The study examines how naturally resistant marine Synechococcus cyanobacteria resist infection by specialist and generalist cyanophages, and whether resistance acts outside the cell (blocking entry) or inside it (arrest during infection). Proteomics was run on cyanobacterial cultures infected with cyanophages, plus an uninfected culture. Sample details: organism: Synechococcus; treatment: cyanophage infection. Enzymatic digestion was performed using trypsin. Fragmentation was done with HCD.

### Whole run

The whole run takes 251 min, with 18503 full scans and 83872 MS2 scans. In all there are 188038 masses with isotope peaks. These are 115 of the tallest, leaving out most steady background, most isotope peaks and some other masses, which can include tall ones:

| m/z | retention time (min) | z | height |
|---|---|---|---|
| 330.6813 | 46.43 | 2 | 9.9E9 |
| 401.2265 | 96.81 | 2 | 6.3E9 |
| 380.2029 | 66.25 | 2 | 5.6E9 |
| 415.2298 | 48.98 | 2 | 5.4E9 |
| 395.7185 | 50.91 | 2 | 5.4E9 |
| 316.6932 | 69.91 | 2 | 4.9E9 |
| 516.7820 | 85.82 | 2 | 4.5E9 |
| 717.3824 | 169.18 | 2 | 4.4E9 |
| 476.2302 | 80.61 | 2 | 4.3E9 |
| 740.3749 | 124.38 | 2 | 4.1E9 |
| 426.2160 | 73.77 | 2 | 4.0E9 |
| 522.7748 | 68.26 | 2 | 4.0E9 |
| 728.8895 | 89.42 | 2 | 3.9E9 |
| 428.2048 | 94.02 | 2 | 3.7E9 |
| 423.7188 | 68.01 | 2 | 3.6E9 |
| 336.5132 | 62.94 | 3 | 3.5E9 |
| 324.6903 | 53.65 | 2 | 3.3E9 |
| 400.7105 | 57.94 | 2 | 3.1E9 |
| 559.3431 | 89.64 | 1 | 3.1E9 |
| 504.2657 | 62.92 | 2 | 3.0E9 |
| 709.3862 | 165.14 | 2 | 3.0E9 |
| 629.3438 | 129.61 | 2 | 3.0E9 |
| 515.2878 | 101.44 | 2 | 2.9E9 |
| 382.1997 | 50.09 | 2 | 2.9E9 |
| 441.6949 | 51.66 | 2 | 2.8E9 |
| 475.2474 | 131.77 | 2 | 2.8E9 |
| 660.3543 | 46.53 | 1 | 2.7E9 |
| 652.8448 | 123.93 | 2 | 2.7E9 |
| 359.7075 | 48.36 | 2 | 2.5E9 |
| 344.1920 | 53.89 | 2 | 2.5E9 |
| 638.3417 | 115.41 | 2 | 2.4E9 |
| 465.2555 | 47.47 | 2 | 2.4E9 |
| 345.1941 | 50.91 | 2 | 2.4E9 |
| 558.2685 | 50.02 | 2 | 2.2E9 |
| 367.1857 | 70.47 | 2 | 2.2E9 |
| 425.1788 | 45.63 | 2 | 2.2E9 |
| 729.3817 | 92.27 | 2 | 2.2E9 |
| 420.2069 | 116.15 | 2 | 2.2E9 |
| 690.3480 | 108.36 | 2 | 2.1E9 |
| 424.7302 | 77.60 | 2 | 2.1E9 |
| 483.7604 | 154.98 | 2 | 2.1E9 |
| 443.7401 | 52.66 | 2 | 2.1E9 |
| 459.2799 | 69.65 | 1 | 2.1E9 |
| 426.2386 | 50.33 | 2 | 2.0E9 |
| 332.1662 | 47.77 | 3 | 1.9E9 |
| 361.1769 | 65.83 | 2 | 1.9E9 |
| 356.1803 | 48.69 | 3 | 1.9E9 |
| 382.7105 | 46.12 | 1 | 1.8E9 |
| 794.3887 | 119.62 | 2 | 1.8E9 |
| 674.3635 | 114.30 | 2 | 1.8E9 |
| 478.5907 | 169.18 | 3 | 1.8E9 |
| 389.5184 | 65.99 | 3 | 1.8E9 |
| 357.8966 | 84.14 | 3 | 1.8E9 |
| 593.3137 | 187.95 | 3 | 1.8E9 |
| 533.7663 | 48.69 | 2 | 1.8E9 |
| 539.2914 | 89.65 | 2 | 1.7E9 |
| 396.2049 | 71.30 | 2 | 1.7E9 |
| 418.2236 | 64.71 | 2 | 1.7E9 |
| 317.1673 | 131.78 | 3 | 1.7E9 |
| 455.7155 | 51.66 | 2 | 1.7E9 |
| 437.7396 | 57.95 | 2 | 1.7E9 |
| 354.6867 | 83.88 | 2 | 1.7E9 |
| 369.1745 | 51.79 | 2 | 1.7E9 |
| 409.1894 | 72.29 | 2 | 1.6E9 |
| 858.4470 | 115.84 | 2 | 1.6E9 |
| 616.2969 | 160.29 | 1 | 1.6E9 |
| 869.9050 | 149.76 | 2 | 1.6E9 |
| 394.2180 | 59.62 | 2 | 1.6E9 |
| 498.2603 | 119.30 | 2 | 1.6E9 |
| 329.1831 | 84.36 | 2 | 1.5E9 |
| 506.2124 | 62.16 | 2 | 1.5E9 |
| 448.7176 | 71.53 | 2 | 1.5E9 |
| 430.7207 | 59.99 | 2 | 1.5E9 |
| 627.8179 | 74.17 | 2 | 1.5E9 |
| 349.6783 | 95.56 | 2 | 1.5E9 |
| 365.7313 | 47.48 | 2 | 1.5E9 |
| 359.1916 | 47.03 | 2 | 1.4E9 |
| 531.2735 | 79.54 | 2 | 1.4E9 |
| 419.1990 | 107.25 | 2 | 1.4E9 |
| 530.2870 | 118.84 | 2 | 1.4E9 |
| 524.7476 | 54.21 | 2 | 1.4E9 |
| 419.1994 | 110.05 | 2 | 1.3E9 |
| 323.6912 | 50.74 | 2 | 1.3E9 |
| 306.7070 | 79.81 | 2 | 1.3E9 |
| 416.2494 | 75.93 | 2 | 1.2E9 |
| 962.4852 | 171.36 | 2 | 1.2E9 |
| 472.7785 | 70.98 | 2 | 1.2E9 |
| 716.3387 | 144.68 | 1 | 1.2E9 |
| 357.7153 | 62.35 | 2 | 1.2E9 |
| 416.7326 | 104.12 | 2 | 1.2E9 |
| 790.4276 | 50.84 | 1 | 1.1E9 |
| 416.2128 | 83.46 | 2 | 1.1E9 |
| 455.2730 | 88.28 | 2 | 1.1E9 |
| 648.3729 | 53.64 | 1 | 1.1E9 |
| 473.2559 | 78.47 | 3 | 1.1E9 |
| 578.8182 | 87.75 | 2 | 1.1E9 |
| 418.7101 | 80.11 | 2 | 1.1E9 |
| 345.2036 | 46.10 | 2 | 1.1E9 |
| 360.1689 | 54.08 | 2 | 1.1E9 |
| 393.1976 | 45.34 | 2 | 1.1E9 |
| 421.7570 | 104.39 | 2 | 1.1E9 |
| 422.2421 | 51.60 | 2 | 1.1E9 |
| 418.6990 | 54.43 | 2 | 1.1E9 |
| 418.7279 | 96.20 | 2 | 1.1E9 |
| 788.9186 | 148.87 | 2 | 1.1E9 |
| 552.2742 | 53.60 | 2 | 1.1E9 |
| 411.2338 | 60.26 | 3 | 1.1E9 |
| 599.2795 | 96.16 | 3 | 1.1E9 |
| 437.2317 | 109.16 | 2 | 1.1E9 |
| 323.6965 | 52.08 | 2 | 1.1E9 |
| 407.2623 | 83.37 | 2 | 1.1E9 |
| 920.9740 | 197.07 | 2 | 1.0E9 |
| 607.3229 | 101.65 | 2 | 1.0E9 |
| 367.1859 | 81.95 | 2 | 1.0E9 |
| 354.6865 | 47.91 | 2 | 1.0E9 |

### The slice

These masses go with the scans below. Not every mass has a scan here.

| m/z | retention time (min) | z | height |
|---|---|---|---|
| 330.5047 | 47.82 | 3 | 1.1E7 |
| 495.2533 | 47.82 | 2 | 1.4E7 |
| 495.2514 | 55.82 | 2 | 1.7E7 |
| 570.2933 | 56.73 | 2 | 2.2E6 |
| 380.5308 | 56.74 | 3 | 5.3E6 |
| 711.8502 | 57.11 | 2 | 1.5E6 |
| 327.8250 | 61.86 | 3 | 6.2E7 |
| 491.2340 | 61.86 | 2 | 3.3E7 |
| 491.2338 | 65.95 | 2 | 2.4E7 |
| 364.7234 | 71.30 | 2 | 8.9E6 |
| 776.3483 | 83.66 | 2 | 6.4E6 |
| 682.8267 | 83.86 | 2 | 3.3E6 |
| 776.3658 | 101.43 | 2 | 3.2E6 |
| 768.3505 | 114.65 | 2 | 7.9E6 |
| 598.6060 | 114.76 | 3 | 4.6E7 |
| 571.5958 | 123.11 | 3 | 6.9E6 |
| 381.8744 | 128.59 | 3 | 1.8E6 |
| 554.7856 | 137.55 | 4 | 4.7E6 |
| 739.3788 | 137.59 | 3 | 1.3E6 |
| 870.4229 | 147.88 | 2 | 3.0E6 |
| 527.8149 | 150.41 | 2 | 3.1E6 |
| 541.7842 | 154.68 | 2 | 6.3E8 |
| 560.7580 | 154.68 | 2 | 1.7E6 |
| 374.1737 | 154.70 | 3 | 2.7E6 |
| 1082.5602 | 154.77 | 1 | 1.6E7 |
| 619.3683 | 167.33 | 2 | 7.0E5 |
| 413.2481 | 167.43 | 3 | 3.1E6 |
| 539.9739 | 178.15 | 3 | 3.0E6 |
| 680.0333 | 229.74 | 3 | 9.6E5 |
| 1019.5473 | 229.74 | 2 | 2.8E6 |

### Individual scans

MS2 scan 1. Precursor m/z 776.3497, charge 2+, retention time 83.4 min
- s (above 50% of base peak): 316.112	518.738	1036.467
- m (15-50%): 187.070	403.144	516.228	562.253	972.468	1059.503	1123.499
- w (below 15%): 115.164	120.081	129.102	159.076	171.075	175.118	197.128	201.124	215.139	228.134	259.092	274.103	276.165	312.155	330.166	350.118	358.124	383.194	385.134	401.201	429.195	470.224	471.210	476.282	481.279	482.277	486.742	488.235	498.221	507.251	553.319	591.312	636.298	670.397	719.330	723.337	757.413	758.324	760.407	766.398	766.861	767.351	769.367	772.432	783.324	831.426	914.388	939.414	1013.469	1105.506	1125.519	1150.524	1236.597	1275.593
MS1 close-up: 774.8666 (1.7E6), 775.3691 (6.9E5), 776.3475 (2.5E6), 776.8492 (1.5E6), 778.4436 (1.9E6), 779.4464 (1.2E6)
Putative peptide: GEEISPGVM(+15.99)ESSASR
Est. probability: 99%
Labelled peaks:
mz,ion
159.076,a2
175.118,y1
187.070,b2
201.124,internal IS
259.092,internal EE
312.155,internal EIS-H2O
316.112,b3
330.166,internal EIS
401.201,a4
429.195,b4
486.742,y10-CH4SO++
488.235,a5
498.221,b5-H2O
507.251,y5
516.228,b5
518.738,y10++
562.253,y11++
636.298,y6
719.330,y7-CH4SO
767.351,precursor-H2O++
769.367,b8
783.324,y7
939.414,y9
972.468,y10-CH4SO
1036.467,y10
1059.503,y11-CH4SO
1123.499,y11
1236.597,y12

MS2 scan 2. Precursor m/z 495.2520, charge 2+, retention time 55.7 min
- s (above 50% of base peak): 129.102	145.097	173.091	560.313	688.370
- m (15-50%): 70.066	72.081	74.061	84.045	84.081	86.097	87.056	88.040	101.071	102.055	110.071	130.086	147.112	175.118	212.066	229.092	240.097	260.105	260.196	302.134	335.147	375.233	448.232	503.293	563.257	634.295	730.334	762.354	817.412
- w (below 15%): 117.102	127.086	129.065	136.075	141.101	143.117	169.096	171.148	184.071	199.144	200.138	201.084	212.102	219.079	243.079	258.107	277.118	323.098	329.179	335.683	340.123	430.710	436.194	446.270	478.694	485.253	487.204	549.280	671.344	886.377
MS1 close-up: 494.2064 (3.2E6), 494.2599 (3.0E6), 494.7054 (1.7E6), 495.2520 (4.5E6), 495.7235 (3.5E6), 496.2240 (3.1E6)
Putative peptide: TAEQGGASLR
Est. probability: 99%
Labelled peaks:
mz,ion
74.061,a1
84.045,Imm-E-H2O
86.097,Imm-L/I
101.071,Imm-Q
102.055,Imm-E
145.097,a2
173.091,b2
175.118,y1
302.134,b3
329.179,internal GASL
335.683,y7-H2O++
375.233,y3
446.270,y4
503.293,y5
560.313,y6
671.344,y7-NH3
688.370,y7
817.412,y8
Apparently also in the isolation window: NNQADLC(+57.02)R/2 at m/z 495.72, with b2 229.092, y2 335.147, y3 448.232, y4 563.257, y5 634.295, y6 762.354

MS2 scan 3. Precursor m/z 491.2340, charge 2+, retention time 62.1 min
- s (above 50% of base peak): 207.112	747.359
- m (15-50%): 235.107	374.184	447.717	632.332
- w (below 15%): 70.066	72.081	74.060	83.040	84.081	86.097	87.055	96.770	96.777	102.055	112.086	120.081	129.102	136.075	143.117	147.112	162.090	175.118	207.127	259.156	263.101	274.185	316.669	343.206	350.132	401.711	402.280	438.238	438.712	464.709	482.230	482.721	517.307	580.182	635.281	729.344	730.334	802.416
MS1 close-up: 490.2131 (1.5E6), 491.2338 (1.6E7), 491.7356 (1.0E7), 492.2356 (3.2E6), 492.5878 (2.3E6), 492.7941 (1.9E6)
Putative peptide: SFDDDKVR
Est. probability: 99%
Labelled peaks:
mz,ion
72.081,Imm-V
84.081,Imm-K-NH3
112.086,Imm-R-NH3
120.081,Imm-F
175.118,y1
207.112,a2
235.107,b2
259.156,y4++
263.101,internal FD
274.185,y2
316.669,y5++
350.132,b3
374.184,y6++
402.280,y3
438.712,y7-H2O++
447.717,y7++
482.230,precursor-H2O++
482.721,precursor-NH3++
517.307,y4
580.182,b5
632.332,y5
729.344,y6-H2O
730.334,y6-NH3
747.359,y6

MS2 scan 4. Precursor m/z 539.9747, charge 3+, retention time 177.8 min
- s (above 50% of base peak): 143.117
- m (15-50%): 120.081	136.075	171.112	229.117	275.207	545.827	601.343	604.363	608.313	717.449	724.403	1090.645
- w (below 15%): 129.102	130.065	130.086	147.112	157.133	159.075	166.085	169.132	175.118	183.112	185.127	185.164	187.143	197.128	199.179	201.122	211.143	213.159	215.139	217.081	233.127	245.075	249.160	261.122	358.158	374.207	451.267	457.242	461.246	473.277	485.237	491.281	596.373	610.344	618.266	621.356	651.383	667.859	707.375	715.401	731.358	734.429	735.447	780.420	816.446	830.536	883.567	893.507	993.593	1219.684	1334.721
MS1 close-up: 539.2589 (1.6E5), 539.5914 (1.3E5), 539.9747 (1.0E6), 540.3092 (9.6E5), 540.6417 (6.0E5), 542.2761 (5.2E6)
Putative peptide: AVLDEPYILLTDKK
Est. probability: 99%
Labelled peaks:
mz,ion
129.102,y1-H2O
130.086,y1-NH3
136.075,Imm-Y
143.117,a2
147.112,y1
171.112,b2
185.164,internal VL-CO
187.143,internal LT-CO
197.128,internal LT-H2O
201.122,internal LD-CO
213.159,internal VL
215.139,internal LT
217.081,internal TD
229.117,internal LD
233.127,internal PY-CO
245.075,internal DE
261.122,internal PY
275.207,y2
358.158,internal LDE
374.207,internal PYI
491.281,y4
545.827,y9++
601.343,y10-H2O++
604.363,y5
610.344,y10++
667.859,y11++
715.401,y12-H2O++
717.449,y6
724.403,y12++
830.536,y7
993.593,y8
1090.645,y9
1219.684,y10
1334.721,y11

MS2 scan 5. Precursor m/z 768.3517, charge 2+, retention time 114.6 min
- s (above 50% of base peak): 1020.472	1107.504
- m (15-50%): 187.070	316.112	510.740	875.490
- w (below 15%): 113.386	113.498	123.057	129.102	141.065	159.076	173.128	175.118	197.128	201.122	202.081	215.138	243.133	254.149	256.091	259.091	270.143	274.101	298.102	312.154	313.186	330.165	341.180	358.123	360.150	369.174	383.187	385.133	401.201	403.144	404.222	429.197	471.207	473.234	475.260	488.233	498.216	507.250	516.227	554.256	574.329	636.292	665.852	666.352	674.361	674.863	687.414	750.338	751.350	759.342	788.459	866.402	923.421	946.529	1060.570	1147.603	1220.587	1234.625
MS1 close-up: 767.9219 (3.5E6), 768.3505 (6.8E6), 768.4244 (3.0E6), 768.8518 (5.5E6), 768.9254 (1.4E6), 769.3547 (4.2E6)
Compared with scan 1, the neutral mass is about 16.00 Da lighter. Recurring here: that scan's b2, b3, b4, b5, y1, y5 and y6. Shifted by that mass, divided by the ion's charge: that scan's y9 to 923.421, y10 to 1020.472, y10++ to 510.740, y11 to 1107.504, y11++ to 554.256.
Putative peptide: GEEISPGVMESSASR
Est. probability: 99%
Labelled peaks:
mz,ion
159.076,a2
173.128,internal IS-CO
175.118,y1
187.070,b2
201.122,internal IS
215.138,internal EI-CO
243.133,internal EI
254.149,internal PGV
259.091,internal EE
298.102,b3-H2O
312.154,internal EIS-H2O
316.112,b3
330.165,internal EIS
341.180,internal SPGV
401.201,a4
429.197,b4
488.233,a5
498.216,b5-H2O
507.250,y5
510.740,y10++
516.227,b5
554.256,y11++
636.292,y6
759.342,precursor-H2O++
866.402,y8
923.421,y9
1020.472,y10
1107.504,y11
1220.587,y12

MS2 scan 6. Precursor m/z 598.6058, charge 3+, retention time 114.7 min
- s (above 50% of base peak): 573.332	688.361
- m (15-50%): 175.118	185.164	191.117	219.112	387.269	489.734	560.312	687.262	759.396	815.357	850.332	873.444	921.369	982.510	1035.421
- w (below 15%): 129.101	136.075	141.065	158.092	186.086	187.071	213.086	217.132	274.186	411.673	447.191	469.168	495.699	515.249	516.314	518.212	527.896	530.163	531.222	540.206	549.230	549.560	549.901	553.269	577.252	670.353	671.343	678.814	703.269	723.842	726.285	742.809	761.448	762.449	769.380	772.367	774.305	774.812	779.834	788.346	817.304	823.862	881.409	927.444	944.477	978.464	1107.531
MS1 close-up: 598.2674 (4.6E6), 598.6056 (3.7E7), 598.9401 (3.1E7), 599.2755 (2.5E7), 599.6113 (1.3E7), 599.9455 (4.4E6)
Putative peptide: FADSHEYANADGELVR
Est. probability: 99%
Labelled peaks:
mz,ion
136.075,Imm-Y
158.092,y1-NH3
175.118,y1
186.086,internal AN
187.071,internal AD
191.117,a2
219.112,b2
274.186,y2
387.269,y3
469.168,internal DSHE
516.314,y4
518.212,b9++
573.332,y5
670.353,y6-H2O
671.343,y6-NH3
678.814,y12-NH3++
687.262,b6
688.361,y6
759.396,y7
779.834,y14-NH3++
788.346,y14++
815.357,y15-NH3++
823.862,y15++
850.332,b7
873.444,y8
921.369,b8
927.444,y9-NH3
944.477,y9
1035.421,b9
1107.531,y10

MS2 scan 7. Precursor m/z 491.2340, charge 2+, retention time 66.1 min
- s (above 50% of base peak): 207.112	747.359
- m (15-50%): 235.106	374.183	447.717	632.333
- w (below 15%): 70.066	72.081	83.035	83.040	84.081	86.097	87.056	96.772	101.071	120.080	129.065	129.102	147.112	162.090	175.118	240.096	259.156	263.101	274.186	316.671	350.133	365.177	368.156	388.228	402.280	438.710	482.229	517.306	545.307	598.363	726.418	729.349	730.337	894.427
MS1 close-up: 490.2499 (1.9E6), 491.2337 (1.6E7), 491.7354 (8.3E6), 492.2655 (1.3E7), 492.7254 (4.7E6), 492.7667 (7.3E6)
The same precursor as scan 3, but 4 min later. The peaks in common include that scan's y3, y4, y4++, y5, y5++, y6, y6++ and y7++.
Putative peptide: SFDDDKVR
Est. probability: 99%
Labelled peaks:
mz,ion
72.081,Imm-V
84.081,Imm-K-NH3
120.080,Imm-F
175.118,y1
207.112,a2
235.106,b2
259.156,y4++
263.101,internal FD
274.186,y2
316.671,y5++
350.133,b3
365.177,y6-H2O++
374.183,y6++
402.280,y3
438.710,y7-H2O++
447.717,y7++
482.229,precursor-H2O++
517.306,y4
632.333,y5
729.349,y6-H2O
730.337,y6-NH3
747.359,y6
894.427,y7

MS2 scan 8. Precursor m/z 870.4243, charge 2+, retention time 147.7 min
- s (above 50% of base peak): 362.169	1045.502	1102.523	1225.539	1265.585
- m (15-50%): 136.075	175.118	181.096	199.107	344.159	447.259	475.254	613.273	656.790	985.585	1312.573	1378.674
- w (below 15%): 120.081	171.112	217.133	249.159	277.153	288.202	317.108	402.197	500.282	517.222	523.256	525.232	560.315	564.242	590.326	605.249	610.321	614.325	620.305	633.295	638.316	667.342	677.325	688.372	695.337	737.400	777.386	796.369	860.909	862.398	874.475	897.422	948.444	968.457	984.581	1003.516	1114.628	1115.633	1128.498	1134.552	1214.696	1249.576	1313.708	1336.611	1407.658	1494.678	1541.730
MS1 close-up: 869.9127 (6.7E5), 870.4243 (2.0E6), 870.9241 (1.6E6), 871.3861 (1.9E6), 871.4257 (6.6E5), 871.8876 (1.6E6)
Putative peptide: PTYIYGPGNYNPVER
Est. probability: 99%
Labelled peaks:
mz,ion
136.075,Imm-Y
171.112,a2
175.118,y1
181.096,b2-H2O
199.107,b2
249.159,internal YI-CO
277.153,internal YI
344.159,b3-H2O
362.169,b3
447.259,a4
475.254,b4
500.282,y4
523.256,y9++
610.321,a5
614.325,y5
620.305,b5-H2O
633.295,y11++
638.316,b5
667.342,a6
677.325,b6-H2O
695.337,b6
777.386,y6
948.444,y8
1045.502,y9
1102.523,y10
1265.585,y11
1378.674,y12
1541.730,y13

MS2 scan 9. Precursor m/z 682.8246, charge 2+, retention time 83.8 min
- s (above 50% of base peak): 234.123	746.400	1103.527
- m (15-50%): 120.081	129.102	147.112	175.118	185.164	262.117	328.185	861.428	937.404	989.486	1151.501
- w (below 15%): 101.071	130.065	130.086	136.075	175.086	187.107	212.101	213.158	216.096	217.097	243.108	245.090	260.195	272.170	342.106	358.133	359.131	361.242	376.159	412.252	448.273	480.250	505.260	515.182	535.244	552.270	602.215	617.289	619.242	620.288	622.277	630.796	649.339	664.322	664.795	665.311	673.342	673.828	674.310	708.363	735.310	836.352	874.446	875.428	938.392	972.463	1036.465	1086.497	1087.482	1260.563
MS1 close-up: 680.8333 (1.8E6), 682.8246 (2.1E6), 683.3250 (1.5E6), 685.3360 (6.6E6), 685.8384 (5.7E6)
Putative peptide: NFNQDPNSSTLK
Est. probability: 99%
Labelled peaks:
mz,ion
101.071,Imm-Q
120.081,Imm-F
129.102,y1-H2O
130.086,y1-NH3
147.112,y1
212.101,internal PN
234.123,a2
243.108,internal NQ
245.090,b2-NH3
260.195,y2
262.117,b2
358.133,internal NQD
359.131,b3-NH3
361.242,y3
376.159,b3
448.273,y4
552.270,y10++
602.215,b5-NH3
617.289,y11-NH3++
619.242,b5
649.339,y6
674.310,precursor-NH3++
746.400,y7
861.428,y8
972.463,y9-NH3
989.486,y9
1086.497,y10-NH3
1103.527,y10

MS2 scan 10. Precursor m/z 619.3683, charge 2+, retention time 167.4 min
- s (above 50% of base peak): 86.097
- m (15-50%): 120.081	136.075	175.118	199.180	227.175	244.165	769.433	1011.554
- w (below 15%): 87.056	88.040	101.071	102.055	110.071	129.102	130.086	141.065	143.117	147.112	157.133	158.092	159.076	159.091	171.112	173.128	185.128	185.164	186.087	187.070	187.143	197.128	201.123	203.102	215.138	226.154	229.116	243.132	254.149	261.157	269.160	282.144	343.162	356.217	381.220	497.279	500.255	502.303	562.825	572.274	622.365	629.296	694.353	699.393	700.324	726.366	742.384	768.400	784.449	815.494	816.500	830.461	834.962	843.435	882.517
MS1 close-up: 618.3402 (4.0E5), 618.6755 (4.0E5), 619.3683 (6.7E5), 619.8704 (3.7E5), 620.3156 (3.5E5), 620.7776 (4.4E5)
Putative peptide: ILELFLQHPK
Est. probability: 99%
Labelled peaks:
mz,ion
86.097,Imm-L/I
101.071,Imm-Q
102.055,Imm-E
110.071,Imm-H
120.081,Imm-F
129.102,y1-H2O
130.086,y1-NH3
147.112,y1
199.180,a2
215.138,internal LE-CO
226.154,y2-H2O
227.175,b2
243.132,internal LE
244.165,y2
261.157,internal LF
356.217,b3
381.220,y3
497.279,y8-H2O++
502.303,internal LFLQ
562.825,y9++
622.365,y5
769.433,y6
882.517,y7
1011.554,y8

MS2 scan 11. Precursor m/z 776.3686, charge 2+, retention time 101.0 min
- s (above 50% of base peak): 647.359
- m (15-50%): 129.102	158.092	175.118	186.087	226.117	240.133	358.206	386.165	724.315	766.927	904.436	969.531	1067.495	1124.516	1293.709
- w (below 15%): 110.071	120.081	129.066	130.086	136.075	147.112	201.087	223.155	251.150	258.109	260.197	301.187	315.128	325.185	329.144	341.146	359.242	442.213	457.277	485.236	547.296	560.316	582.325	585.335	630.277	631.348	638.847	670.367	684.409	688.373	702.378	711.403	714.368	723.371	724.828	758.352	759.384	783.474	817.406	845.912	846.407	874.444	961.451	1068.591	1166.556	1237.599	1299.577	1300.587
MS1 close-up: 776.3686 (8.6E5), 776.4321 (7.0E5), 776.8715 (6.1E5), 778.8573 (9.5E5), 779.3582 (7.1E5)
Putative peptide: (+57.02)-GAEAVYSDAGQAEVK
Est. probability: 70%
Labelled peaks:
mz,ion
129.102,y1-H2O
130.086,y1-NH3
136.075,Imm-Y
147.112,y1
158.092,a2
186.087,b2
315.128,b3
329.144,internal QAE
386.165,b4
485.236,b5
630.277,b6-H2O
631.348,y6
702.378,y7
817.406,y8
904.436,y9
1067.495,y10
1166.556,y11
1237.599,y12

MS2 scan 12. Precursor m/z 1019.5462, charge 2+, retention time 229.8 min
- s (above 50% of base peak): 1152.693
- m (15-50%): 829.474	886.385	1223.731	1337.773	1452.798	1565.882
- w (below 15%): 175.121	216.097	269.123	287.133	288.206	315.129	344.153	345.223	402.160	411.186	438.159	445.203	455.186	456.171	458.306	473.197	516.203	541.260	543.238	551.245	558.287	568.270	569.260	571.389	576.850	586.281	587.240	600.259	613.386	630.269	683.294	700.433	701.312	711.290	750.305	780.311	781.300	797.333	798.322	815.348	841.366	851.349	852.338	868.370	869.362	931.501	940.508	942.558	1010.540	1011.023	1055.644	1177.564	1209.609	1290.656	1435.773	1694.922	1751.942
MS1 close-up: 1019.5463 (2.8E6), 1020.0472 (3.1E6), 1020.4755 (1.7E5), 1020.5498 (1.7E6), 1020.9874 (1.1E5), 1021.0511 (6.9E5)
Putative peptide: ASQGELDNAPLIEEILGLR
Est. probability: 99%
Labelled peaks:
mz,ion
216.097,internal SQ
269.123,b3-H2O
287.133,b3
315.129,internal QGE
344.153,b4
345.223,y3
402.160,internal SQGE
445.203,a5
455.186,b5-H2O
456.171,b5-NH3
458.306,y4
473.197,b5
558.287,a6
568.270,b6-H2O
571.389,y5
576.850,y10++
586.281,b6
683.294,b7-H2O
700.433,y6
701.312,b7
797.333,b8-H2O
798.322,b8-NH3
815.348,b8
829.474,y7
868.370,b9-H2O
869.362,b9-NH3
886.385,b9
931.501,y17-H2O++
940.508,y17++
942.558,y8
1010.540,precursor-H2O++
1011.023,precursor-NH3++
1055.644,y9
1152.693,y10
1209.609,b12
1223.731,y11
1337.773,y12
1435.773,y13-NH3
1452.798,y13
1565.882,y14
1694.922,y15
1751.942,y16

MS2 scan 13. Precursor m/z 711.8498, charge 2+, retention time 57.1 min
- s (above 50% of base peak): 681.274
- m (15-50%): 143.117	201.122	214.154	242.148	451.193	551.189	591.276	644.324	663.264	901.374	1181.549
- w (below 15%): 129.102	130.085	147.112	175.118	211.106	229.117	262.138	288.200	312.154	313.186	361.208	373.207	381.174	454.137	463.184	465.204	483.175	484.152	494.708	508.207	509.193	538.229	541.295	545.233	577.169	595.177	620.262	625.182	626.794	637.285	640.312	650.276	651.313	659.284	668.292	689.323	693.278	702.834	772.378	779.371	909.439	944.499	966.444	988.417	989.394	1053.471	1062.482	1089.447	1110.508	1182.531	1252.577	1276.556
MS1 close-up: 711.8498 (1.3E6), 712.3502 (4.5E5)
Putative peptide: (+57.02)-IAAGSGHQPADVDK
Est. probability: 85%
Labelled peaks:
mz,ion
129.102,y1-H2O
130.085,y1-NH3
143.117,a1
147.112,y1
214.154,a2
242.148,b2
262.138,y2
313.186,b3
361.208,y3
591.276,y12++
626.794,y13++
644.324,y6
651.313,b7
702.834,precursor-H2O++
772.378,y7
779.371,b8
909.439,y8
966.444,y9
1062.482,b11
1110.508,y11
1181.549,y12
1252.577,y13

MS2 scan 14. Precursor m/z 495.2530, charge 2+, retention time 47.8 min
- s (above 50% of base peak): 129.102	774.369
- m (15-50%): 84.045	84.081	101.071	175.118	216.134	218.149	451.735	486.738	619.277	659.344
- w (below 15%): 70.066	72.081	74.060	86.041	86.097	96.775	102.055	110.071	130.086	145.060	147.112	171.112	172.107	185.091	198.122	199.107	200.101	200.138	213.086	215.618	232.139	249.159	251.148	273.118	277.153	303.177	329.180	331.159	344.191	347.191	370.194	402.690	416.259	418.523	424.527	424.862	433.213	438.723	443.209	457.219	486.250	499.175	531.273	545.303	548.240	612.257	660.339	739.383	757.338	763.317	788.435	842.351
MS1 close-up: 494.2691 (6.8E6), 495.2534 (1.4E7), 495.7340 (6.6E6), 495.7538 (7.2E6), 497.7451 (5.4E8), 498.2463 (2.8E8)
Putative peptide: SKDNELQR
Est. probability: 99%
Labelled peaks:
mz,ion
84.045,Imm-E-H2O
84.081,Imm-K-NH3
86.097,Imm-L/I
101.071,Imm-Q
102.055,Imm-E
175.118,y1
198.122,b2-H2O
199.107,b2-NH3
216.134,b2
303.177,y2
331.159,b3
416.259,y3
451.735,y7++
486.250,precursor-H2O++
486.738,precursor-NH3++
545.303,y4
659.344,y5
757.338,y6-NH3
774.369,y6

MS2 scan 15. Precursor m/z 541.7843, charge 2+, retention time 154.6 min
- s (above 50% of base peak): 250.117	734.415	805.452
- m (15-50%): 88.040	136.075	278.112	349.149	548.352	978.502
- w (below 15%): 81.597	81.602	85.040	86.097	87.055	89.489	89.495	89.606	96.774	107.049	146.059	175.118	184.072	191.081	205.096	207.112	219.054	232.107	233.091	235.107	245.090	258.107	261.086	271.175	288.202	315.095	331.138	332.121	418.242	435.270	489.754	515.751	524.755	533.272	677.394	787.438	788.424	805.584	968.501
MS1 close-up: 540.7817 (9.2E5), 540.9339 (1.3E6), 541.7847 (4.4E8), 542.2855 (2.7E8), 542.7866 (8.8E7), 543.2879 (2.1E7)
Putative peptide: NYAGEIFLR
Est. probability: 99%
Labelled peaks:
mz,ion
86.097,Imm-L/I
87.055,a1
136.075,Imm-Y
175.118,y1
207.112,internal YA-CO
235.107,internal YA
250.117,a2
258.107,internal AGE
261.086,b2-NH3
271.175,y2-NH3
278.112,b2
288.202,y2
331.138,b3-H2O
332.121,b3-NH3
349.149,b3
418.242,y3-NH3
435.270,y3
533.272,precursor-NH3++
548.352,y4
677.394,y5
734.415,y6
787.438,y7-H2O
788.424,y7-NH3
805.452,y7

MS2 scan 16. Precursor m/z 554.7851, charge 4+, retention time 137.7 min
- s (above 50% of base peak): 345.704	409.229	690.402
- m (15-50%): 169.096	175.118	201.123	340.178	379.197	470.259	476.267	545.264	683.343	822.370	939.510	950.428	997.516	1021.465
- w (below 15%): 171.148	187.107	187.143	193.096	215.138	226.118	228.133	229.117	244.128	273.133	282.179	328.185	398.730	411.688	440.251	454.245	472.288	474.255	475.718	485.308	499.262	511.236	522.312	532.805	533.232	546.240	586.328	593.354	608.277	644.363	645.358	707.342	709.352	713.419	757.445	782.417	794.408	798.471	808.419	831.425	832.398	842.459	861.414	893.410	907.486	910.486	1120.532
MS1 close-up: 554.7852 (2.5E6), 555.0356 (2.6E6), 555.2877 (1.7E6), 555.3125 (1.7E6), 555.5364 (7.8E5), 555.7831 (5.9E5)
Putative peptide: AGIHNDVDAGAVVSGYPAIPHR
Est. probability: 99%
Labelled peaks:
mz,ion
169.096,internal PA
175.118,y1
187.107,internal VS
226.118,internal VSG-H2O
228.133,internal GAV
244.128,internal VSG
282.179,internal PAI
345.704,y6++
409.229,y3
411.688,b8++
475.718,b10++
499.262,y9++
511.236,b11++
522.312,y4
593.354,y5
608.277,b6
690.402,y6
707.342,b7
822.370,b8
893.410,b9
910.486,y8
950.428,b10
997.516,y9
1021.465,b11
1120.532,b12

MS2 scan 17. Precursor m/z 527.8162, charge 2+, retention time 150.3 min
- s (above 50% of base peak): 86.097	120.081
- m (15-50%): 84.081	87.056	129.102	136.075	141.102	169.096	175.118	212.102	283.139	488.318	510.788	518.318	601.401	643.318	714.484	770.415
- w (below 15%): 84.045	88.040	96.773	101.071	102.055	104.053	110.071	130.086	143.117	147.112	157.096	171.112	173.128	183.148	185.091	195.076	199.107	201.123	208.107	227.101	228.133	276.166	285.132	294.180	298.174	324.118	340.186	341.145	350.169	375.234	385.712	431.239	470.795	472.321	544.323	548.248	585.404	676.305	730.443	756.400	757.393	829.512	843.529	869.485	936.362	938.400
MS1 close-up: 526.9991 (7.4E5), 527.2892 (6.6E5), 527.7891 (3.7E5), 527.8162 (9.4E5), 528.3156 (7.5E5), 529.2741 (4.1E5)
Putative peptide: NPELILTVR
Est. probability: 99%
Labelled peaks:
mz,ion
84.045,Imm-E-H2O
86.097,Imm-L/I
87.056,a1
102.055,Imm-E
175.118,y1
195.076,b2-NH3
212.102,b2
324.118,b3-NH3
340.186,internal PEL
341.145,b3
375.234,y3
470.795,y8++
488.318,y4
601.401,y5
714.484,y6
843.529,y7

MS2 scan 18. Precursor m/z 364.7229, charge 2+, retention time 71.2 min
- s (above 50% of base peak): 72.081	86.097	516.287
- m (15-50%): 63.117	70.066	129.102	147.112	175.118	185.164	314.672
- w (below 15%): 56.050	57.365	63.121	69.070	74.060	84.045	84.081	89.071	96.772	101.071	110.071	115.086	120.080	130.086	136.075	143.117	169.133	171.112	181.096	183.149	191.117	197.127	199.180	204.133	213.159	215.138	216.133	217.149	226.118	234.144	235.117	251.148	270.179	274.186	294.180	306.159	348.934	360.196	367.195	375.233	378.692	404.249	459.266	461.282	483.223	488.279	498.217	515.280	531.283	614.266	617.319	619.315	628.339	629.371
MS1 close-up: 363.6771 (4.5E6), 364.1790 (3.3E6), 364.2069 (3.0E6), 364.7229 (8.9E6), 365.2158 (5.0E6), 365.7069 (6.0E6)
Putative peptide: VLGVANR
Est. probability: 99%
Labelled peaks:
mz,ion
72.081,Imm-V
86.097,Imm-L/I
143.117,internal LG-CO
171.112,internal LG
175.118,y1
185.164,a2
213.159,b2
270.179,b3
360.196,y3
459.266,y4
516.287,y5
629.371,y6

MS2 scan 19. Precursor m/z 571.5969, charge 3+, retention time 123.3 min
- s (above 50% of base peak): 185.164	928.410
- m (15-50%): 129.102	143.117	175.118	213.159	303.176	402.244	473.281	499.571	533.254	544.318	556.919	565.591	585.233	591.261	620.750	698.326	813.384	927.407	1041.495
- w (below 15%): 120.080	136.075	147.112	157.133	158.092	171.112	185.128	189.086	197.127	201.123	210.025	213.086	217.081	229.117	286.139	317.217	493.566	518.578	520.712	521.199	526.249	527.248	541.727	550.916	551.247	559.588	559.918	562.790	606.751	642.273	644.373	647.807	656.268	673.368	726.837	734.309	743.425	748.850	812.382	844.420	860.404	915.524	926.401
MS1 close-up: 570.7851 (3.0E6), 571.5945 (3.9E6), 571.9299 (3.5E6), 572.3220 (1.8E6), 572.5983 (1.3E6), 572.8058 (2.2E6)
Putative peptide: DTTTIVAEGNEAAVGAR plus a potassium ion in place of a proton (+37.956 Da), site not determined
Est. probability: 90%
Labelled peaks:
mz,ion
158.092,y1-NH3
175.118,y1
189.086,a2
217.081,b2
303.176,y3
402.244,y4
473.281,y5
499.571,y15+++
533.254,y16+++
541.727,y11++
544.318,y6
565.591,precursor-H2O+++
591.261,y12++
647.807,y13++
673.368,y7
698.326,y14++
748.850,y15++
844.420,y9

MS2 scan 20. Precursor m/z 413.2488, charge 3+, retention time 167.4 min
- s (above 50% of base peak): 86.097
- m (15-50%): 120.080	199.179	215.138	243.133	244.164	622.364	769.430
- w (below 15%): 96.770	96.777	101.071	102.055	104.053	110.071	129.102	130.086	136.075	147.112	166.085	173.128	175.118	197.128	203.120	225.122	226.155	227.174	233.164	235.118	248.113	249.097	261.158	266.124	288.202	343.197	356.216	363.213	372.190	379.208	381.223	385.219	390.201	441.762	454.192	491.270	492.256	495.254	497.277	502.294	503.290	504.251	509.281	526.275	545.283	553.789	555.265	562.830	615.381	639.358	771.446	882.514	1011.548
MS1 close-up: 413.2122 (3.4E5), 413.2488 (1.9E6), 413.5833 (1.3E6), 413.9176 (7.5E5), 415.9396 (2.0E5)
Same neutral mass as scan 10, in a different charge state and at about the same time. The peaks in common include scan 10's b3, y1, y2, y3, y5, y6, y7 and y8.
Putative peptide: ILELFLQHPK
Est. probability: 99%
Labelled peaks:
mz,ion
86.097,Imm-L/I
101.071,Imm-Q
102.055,Imm-E
110.071,Imm-H
120.080,Imm-F
129.102,y1-H2O
130.086,y1-NH3
147.112,y1
199.179,a2
215.138,internal LE-CO
225.122,internal LE-H2O
226.155,y2-H2O
227.174,b2
233.164,internal LF-CO
235.118,internal HP
243.133,internal LE
244.164,y2
261.158,internal LF
266.124,internal QH
356.216,b3
363.213,y3-H2O
372.190,internal ELF-H2O
379.208,internal LQH
381.223,y3
385.219,y6++
390.201,internal ELF
441.762,y7++
491.270,y4-H2O
492.256,y4-NH3
497.277,y8-H2O++
509.281,y4
526.275,internal FLQH
622.364,y5
769.430,y6
882.514,y7
1011.548,y8

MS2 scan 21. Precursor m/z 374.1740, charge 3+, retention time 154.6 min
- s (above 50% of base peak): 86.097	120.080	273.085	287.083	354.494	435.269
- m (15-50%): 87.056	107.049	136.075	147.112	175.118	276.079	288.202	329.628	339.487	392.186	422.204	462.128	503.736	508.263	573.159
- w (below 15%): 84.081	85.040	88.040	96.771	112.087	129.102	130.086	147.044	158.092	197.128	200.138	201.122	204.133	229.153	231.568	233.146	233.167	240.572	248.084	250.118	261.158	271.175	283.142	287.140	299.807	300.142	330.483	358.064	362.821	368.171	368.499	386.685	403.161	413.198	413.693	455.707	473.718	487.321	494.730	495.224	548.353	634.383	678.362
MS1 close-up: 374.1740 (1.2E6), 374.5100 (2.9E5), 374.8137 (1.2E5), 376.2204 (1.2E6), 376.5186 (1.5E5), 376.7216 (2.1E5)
Relative to scan 15, this peptide measures about 37.95 Da heavier. The peaks in common include scan 15's y1, y2, y3 and y4.
Putative peptide: NYAGEIFLR plus a calcium ion in place of two protons (+37.947 Da), site not determined
Est. probability: 90%
Labelled peaks:
mz,ion
86.097,Imm-L/I
87.056,a1
112.087,Imm-R-NH3
120.080,Imm-F
136.075,Imm-Y
158.092,y1-NH3
175.118,y1
250.118,a2
261.158,internal IF
271.175,y2-NH3
288.202,y2
368.171,precursor-H2O+++
368.499,precursor-NH3+++
386.685,y6++
413.198,y7-H2O++
413.693,y7-NH3++
422.204,y7++
435.269,y3
494.730,y8-H2O++
495.224,y8-NH3++
503.736,y8++
548.353,y4
573.159,b5

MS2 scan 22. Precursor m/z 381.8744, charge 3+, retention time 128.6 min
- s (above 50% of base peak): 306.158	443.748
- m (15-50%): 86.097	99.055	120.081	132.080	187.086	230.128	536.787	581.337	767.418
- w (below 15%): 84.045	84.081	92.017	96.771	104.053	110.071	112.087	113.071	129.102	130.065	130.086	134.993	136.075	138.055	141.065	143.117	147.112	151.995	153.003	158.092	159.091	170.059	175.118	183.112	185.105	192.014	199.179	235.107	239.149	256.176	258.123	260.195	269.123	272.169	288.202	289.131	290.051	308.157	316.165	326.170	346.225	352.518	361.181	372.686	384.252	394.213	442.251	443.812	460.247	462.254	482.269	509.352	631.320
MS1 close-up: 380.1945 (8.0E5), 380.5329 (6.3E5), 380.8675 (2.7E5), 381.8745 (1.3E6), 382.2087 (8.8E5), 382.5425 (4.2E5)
Putative peptide: AWVRPLDMR
Est. probability: 99%
Labelled peaks:
mz,ion
86.097,Imm-L/I
104.053,Imm-M
112.087,Imm-R-NH3
158.092,y1-NH3
159.091,Imm-W
175.118,y1
230.128,a2
256.176,internal VR
258.123,b2
289.131,y2-NH3
306.158,y2
316.165,y5++
326.170,internal PLD
394.213,y6++
442.251,internal WVR
443.748,y7++
482.269,internal RPLD
536.787,y8++
631.320,y5

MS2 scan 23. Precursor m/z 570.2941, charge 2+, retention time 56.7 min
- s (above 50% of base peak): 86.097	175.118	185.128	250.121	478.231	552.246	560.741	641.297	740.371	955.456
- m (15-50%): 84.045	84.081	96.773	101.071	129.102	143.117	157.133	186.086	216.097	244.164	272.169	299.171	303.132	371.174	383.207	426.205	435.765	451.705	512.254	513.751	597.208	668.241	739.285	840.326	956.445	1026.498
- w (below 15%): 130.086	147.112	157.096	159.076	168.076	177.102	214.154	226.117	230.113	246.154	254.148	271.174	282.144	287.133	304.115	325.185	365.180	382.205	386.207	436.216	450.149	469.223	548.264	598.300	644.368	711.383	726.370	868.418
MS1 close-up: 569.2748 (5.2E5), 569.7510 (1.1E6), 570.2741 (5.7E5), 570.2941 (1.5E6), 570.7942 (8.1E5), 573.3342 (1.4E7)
Putative peptide: IASQVEEHAR
Est. probability: 99%
Labelled peaks:
mz,ion
84.045,Imm-E-H2O
86.097,Imm-L/I
101.071,Imm-Q
157.133,a2
159.076,internal AS
175.118,y1
185.128,b2
216.097,internal SQ
244.164,a3
246.154,y2
254.148,b3-H2O
287.133,internal ASQ
382.205,b4-H2O
383.207,y3
426.205,y7-NH3++
469.223,y8-H2O++
478.231,y8++
512.254,y4
513.751,y9++
641.297,y5
740.371,y6
868.418,y7
955.456,y8
1026.498,y9

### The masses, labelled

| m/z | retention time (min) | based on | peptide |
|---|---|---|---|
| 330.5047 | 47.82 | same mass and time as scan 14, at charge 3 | SKDNELQR |
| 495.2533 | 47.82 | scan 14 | SKDNELQR |
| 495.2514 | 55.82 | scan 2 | TAEQGGASLR |
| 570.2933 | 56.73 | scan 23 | IASQVEEHAR |
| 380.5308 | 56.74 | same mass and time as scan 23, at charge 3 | IASQVEEHAR |
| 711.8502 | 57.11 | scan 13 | (+57.02)-IAAGSGHQPADVDK |
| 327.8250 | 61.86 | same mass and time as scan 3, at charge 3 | SFDDDKVR |
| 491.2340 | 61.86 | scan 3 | SFDDDKVR |
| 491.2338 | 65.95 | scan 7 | SFDDDKVR |
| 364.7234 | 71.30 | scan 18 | VLGVANR |
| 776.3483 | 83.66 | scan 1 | GEEISPGVM(+15.99)ESSASR |
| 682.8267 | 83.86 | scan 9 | NFNQDPNSSTLK |
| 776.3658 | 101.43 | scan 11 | (+57.02)-GAEAVYSDAGQAEVK (uncertain) |
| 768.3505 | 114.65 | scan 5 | GEEISPGVMESSASR |
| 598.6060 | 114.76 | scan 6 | FADSHEYANADGELVR |
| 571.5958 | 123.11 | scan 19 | DTTTIVAEGNEAAVGAR with a potassium ion in place of a proton (+37.956 Da) (unlocalised) |
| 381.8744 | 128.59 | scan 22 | AWVRPLDMR |
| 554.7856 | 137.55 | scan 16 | AGIHNDVDAGAVVSGYPAIPHR |
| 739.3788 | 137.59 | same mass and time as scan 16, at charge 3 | AGIHNDVDAGAVVSGYPAIPHR |
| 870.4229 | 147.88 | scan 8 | PTYIYGPGNYNPVER |
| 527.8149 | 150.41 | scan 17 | NPELILTVR |
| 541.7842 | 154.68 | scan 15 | NYAGEIFLR |
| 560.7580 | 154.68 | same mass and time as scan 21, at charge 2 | NYAGEIFLR + a calcium ion in place of two protons (+37.947 Da) (site open) |
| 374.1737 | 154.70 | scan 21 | NYAGEIFLR with a calcium ion in place of two protons (+37.947 Da) (unlocalised) |
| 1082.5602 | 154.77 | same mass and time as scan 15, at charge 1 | NYAGEIFLR |
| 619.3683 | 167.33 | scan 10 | ILELFLQHPK |
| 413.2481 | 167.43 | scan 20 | ILELFLQHPK |
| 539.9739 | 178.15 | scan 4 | AVLDEPYILLTDKK |
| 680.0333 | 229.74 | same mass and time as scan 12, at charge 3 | ASQGELDNAPLIEEILGLR |
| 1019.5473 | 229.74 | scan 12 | ASQGELDNAPLIEEILGLR |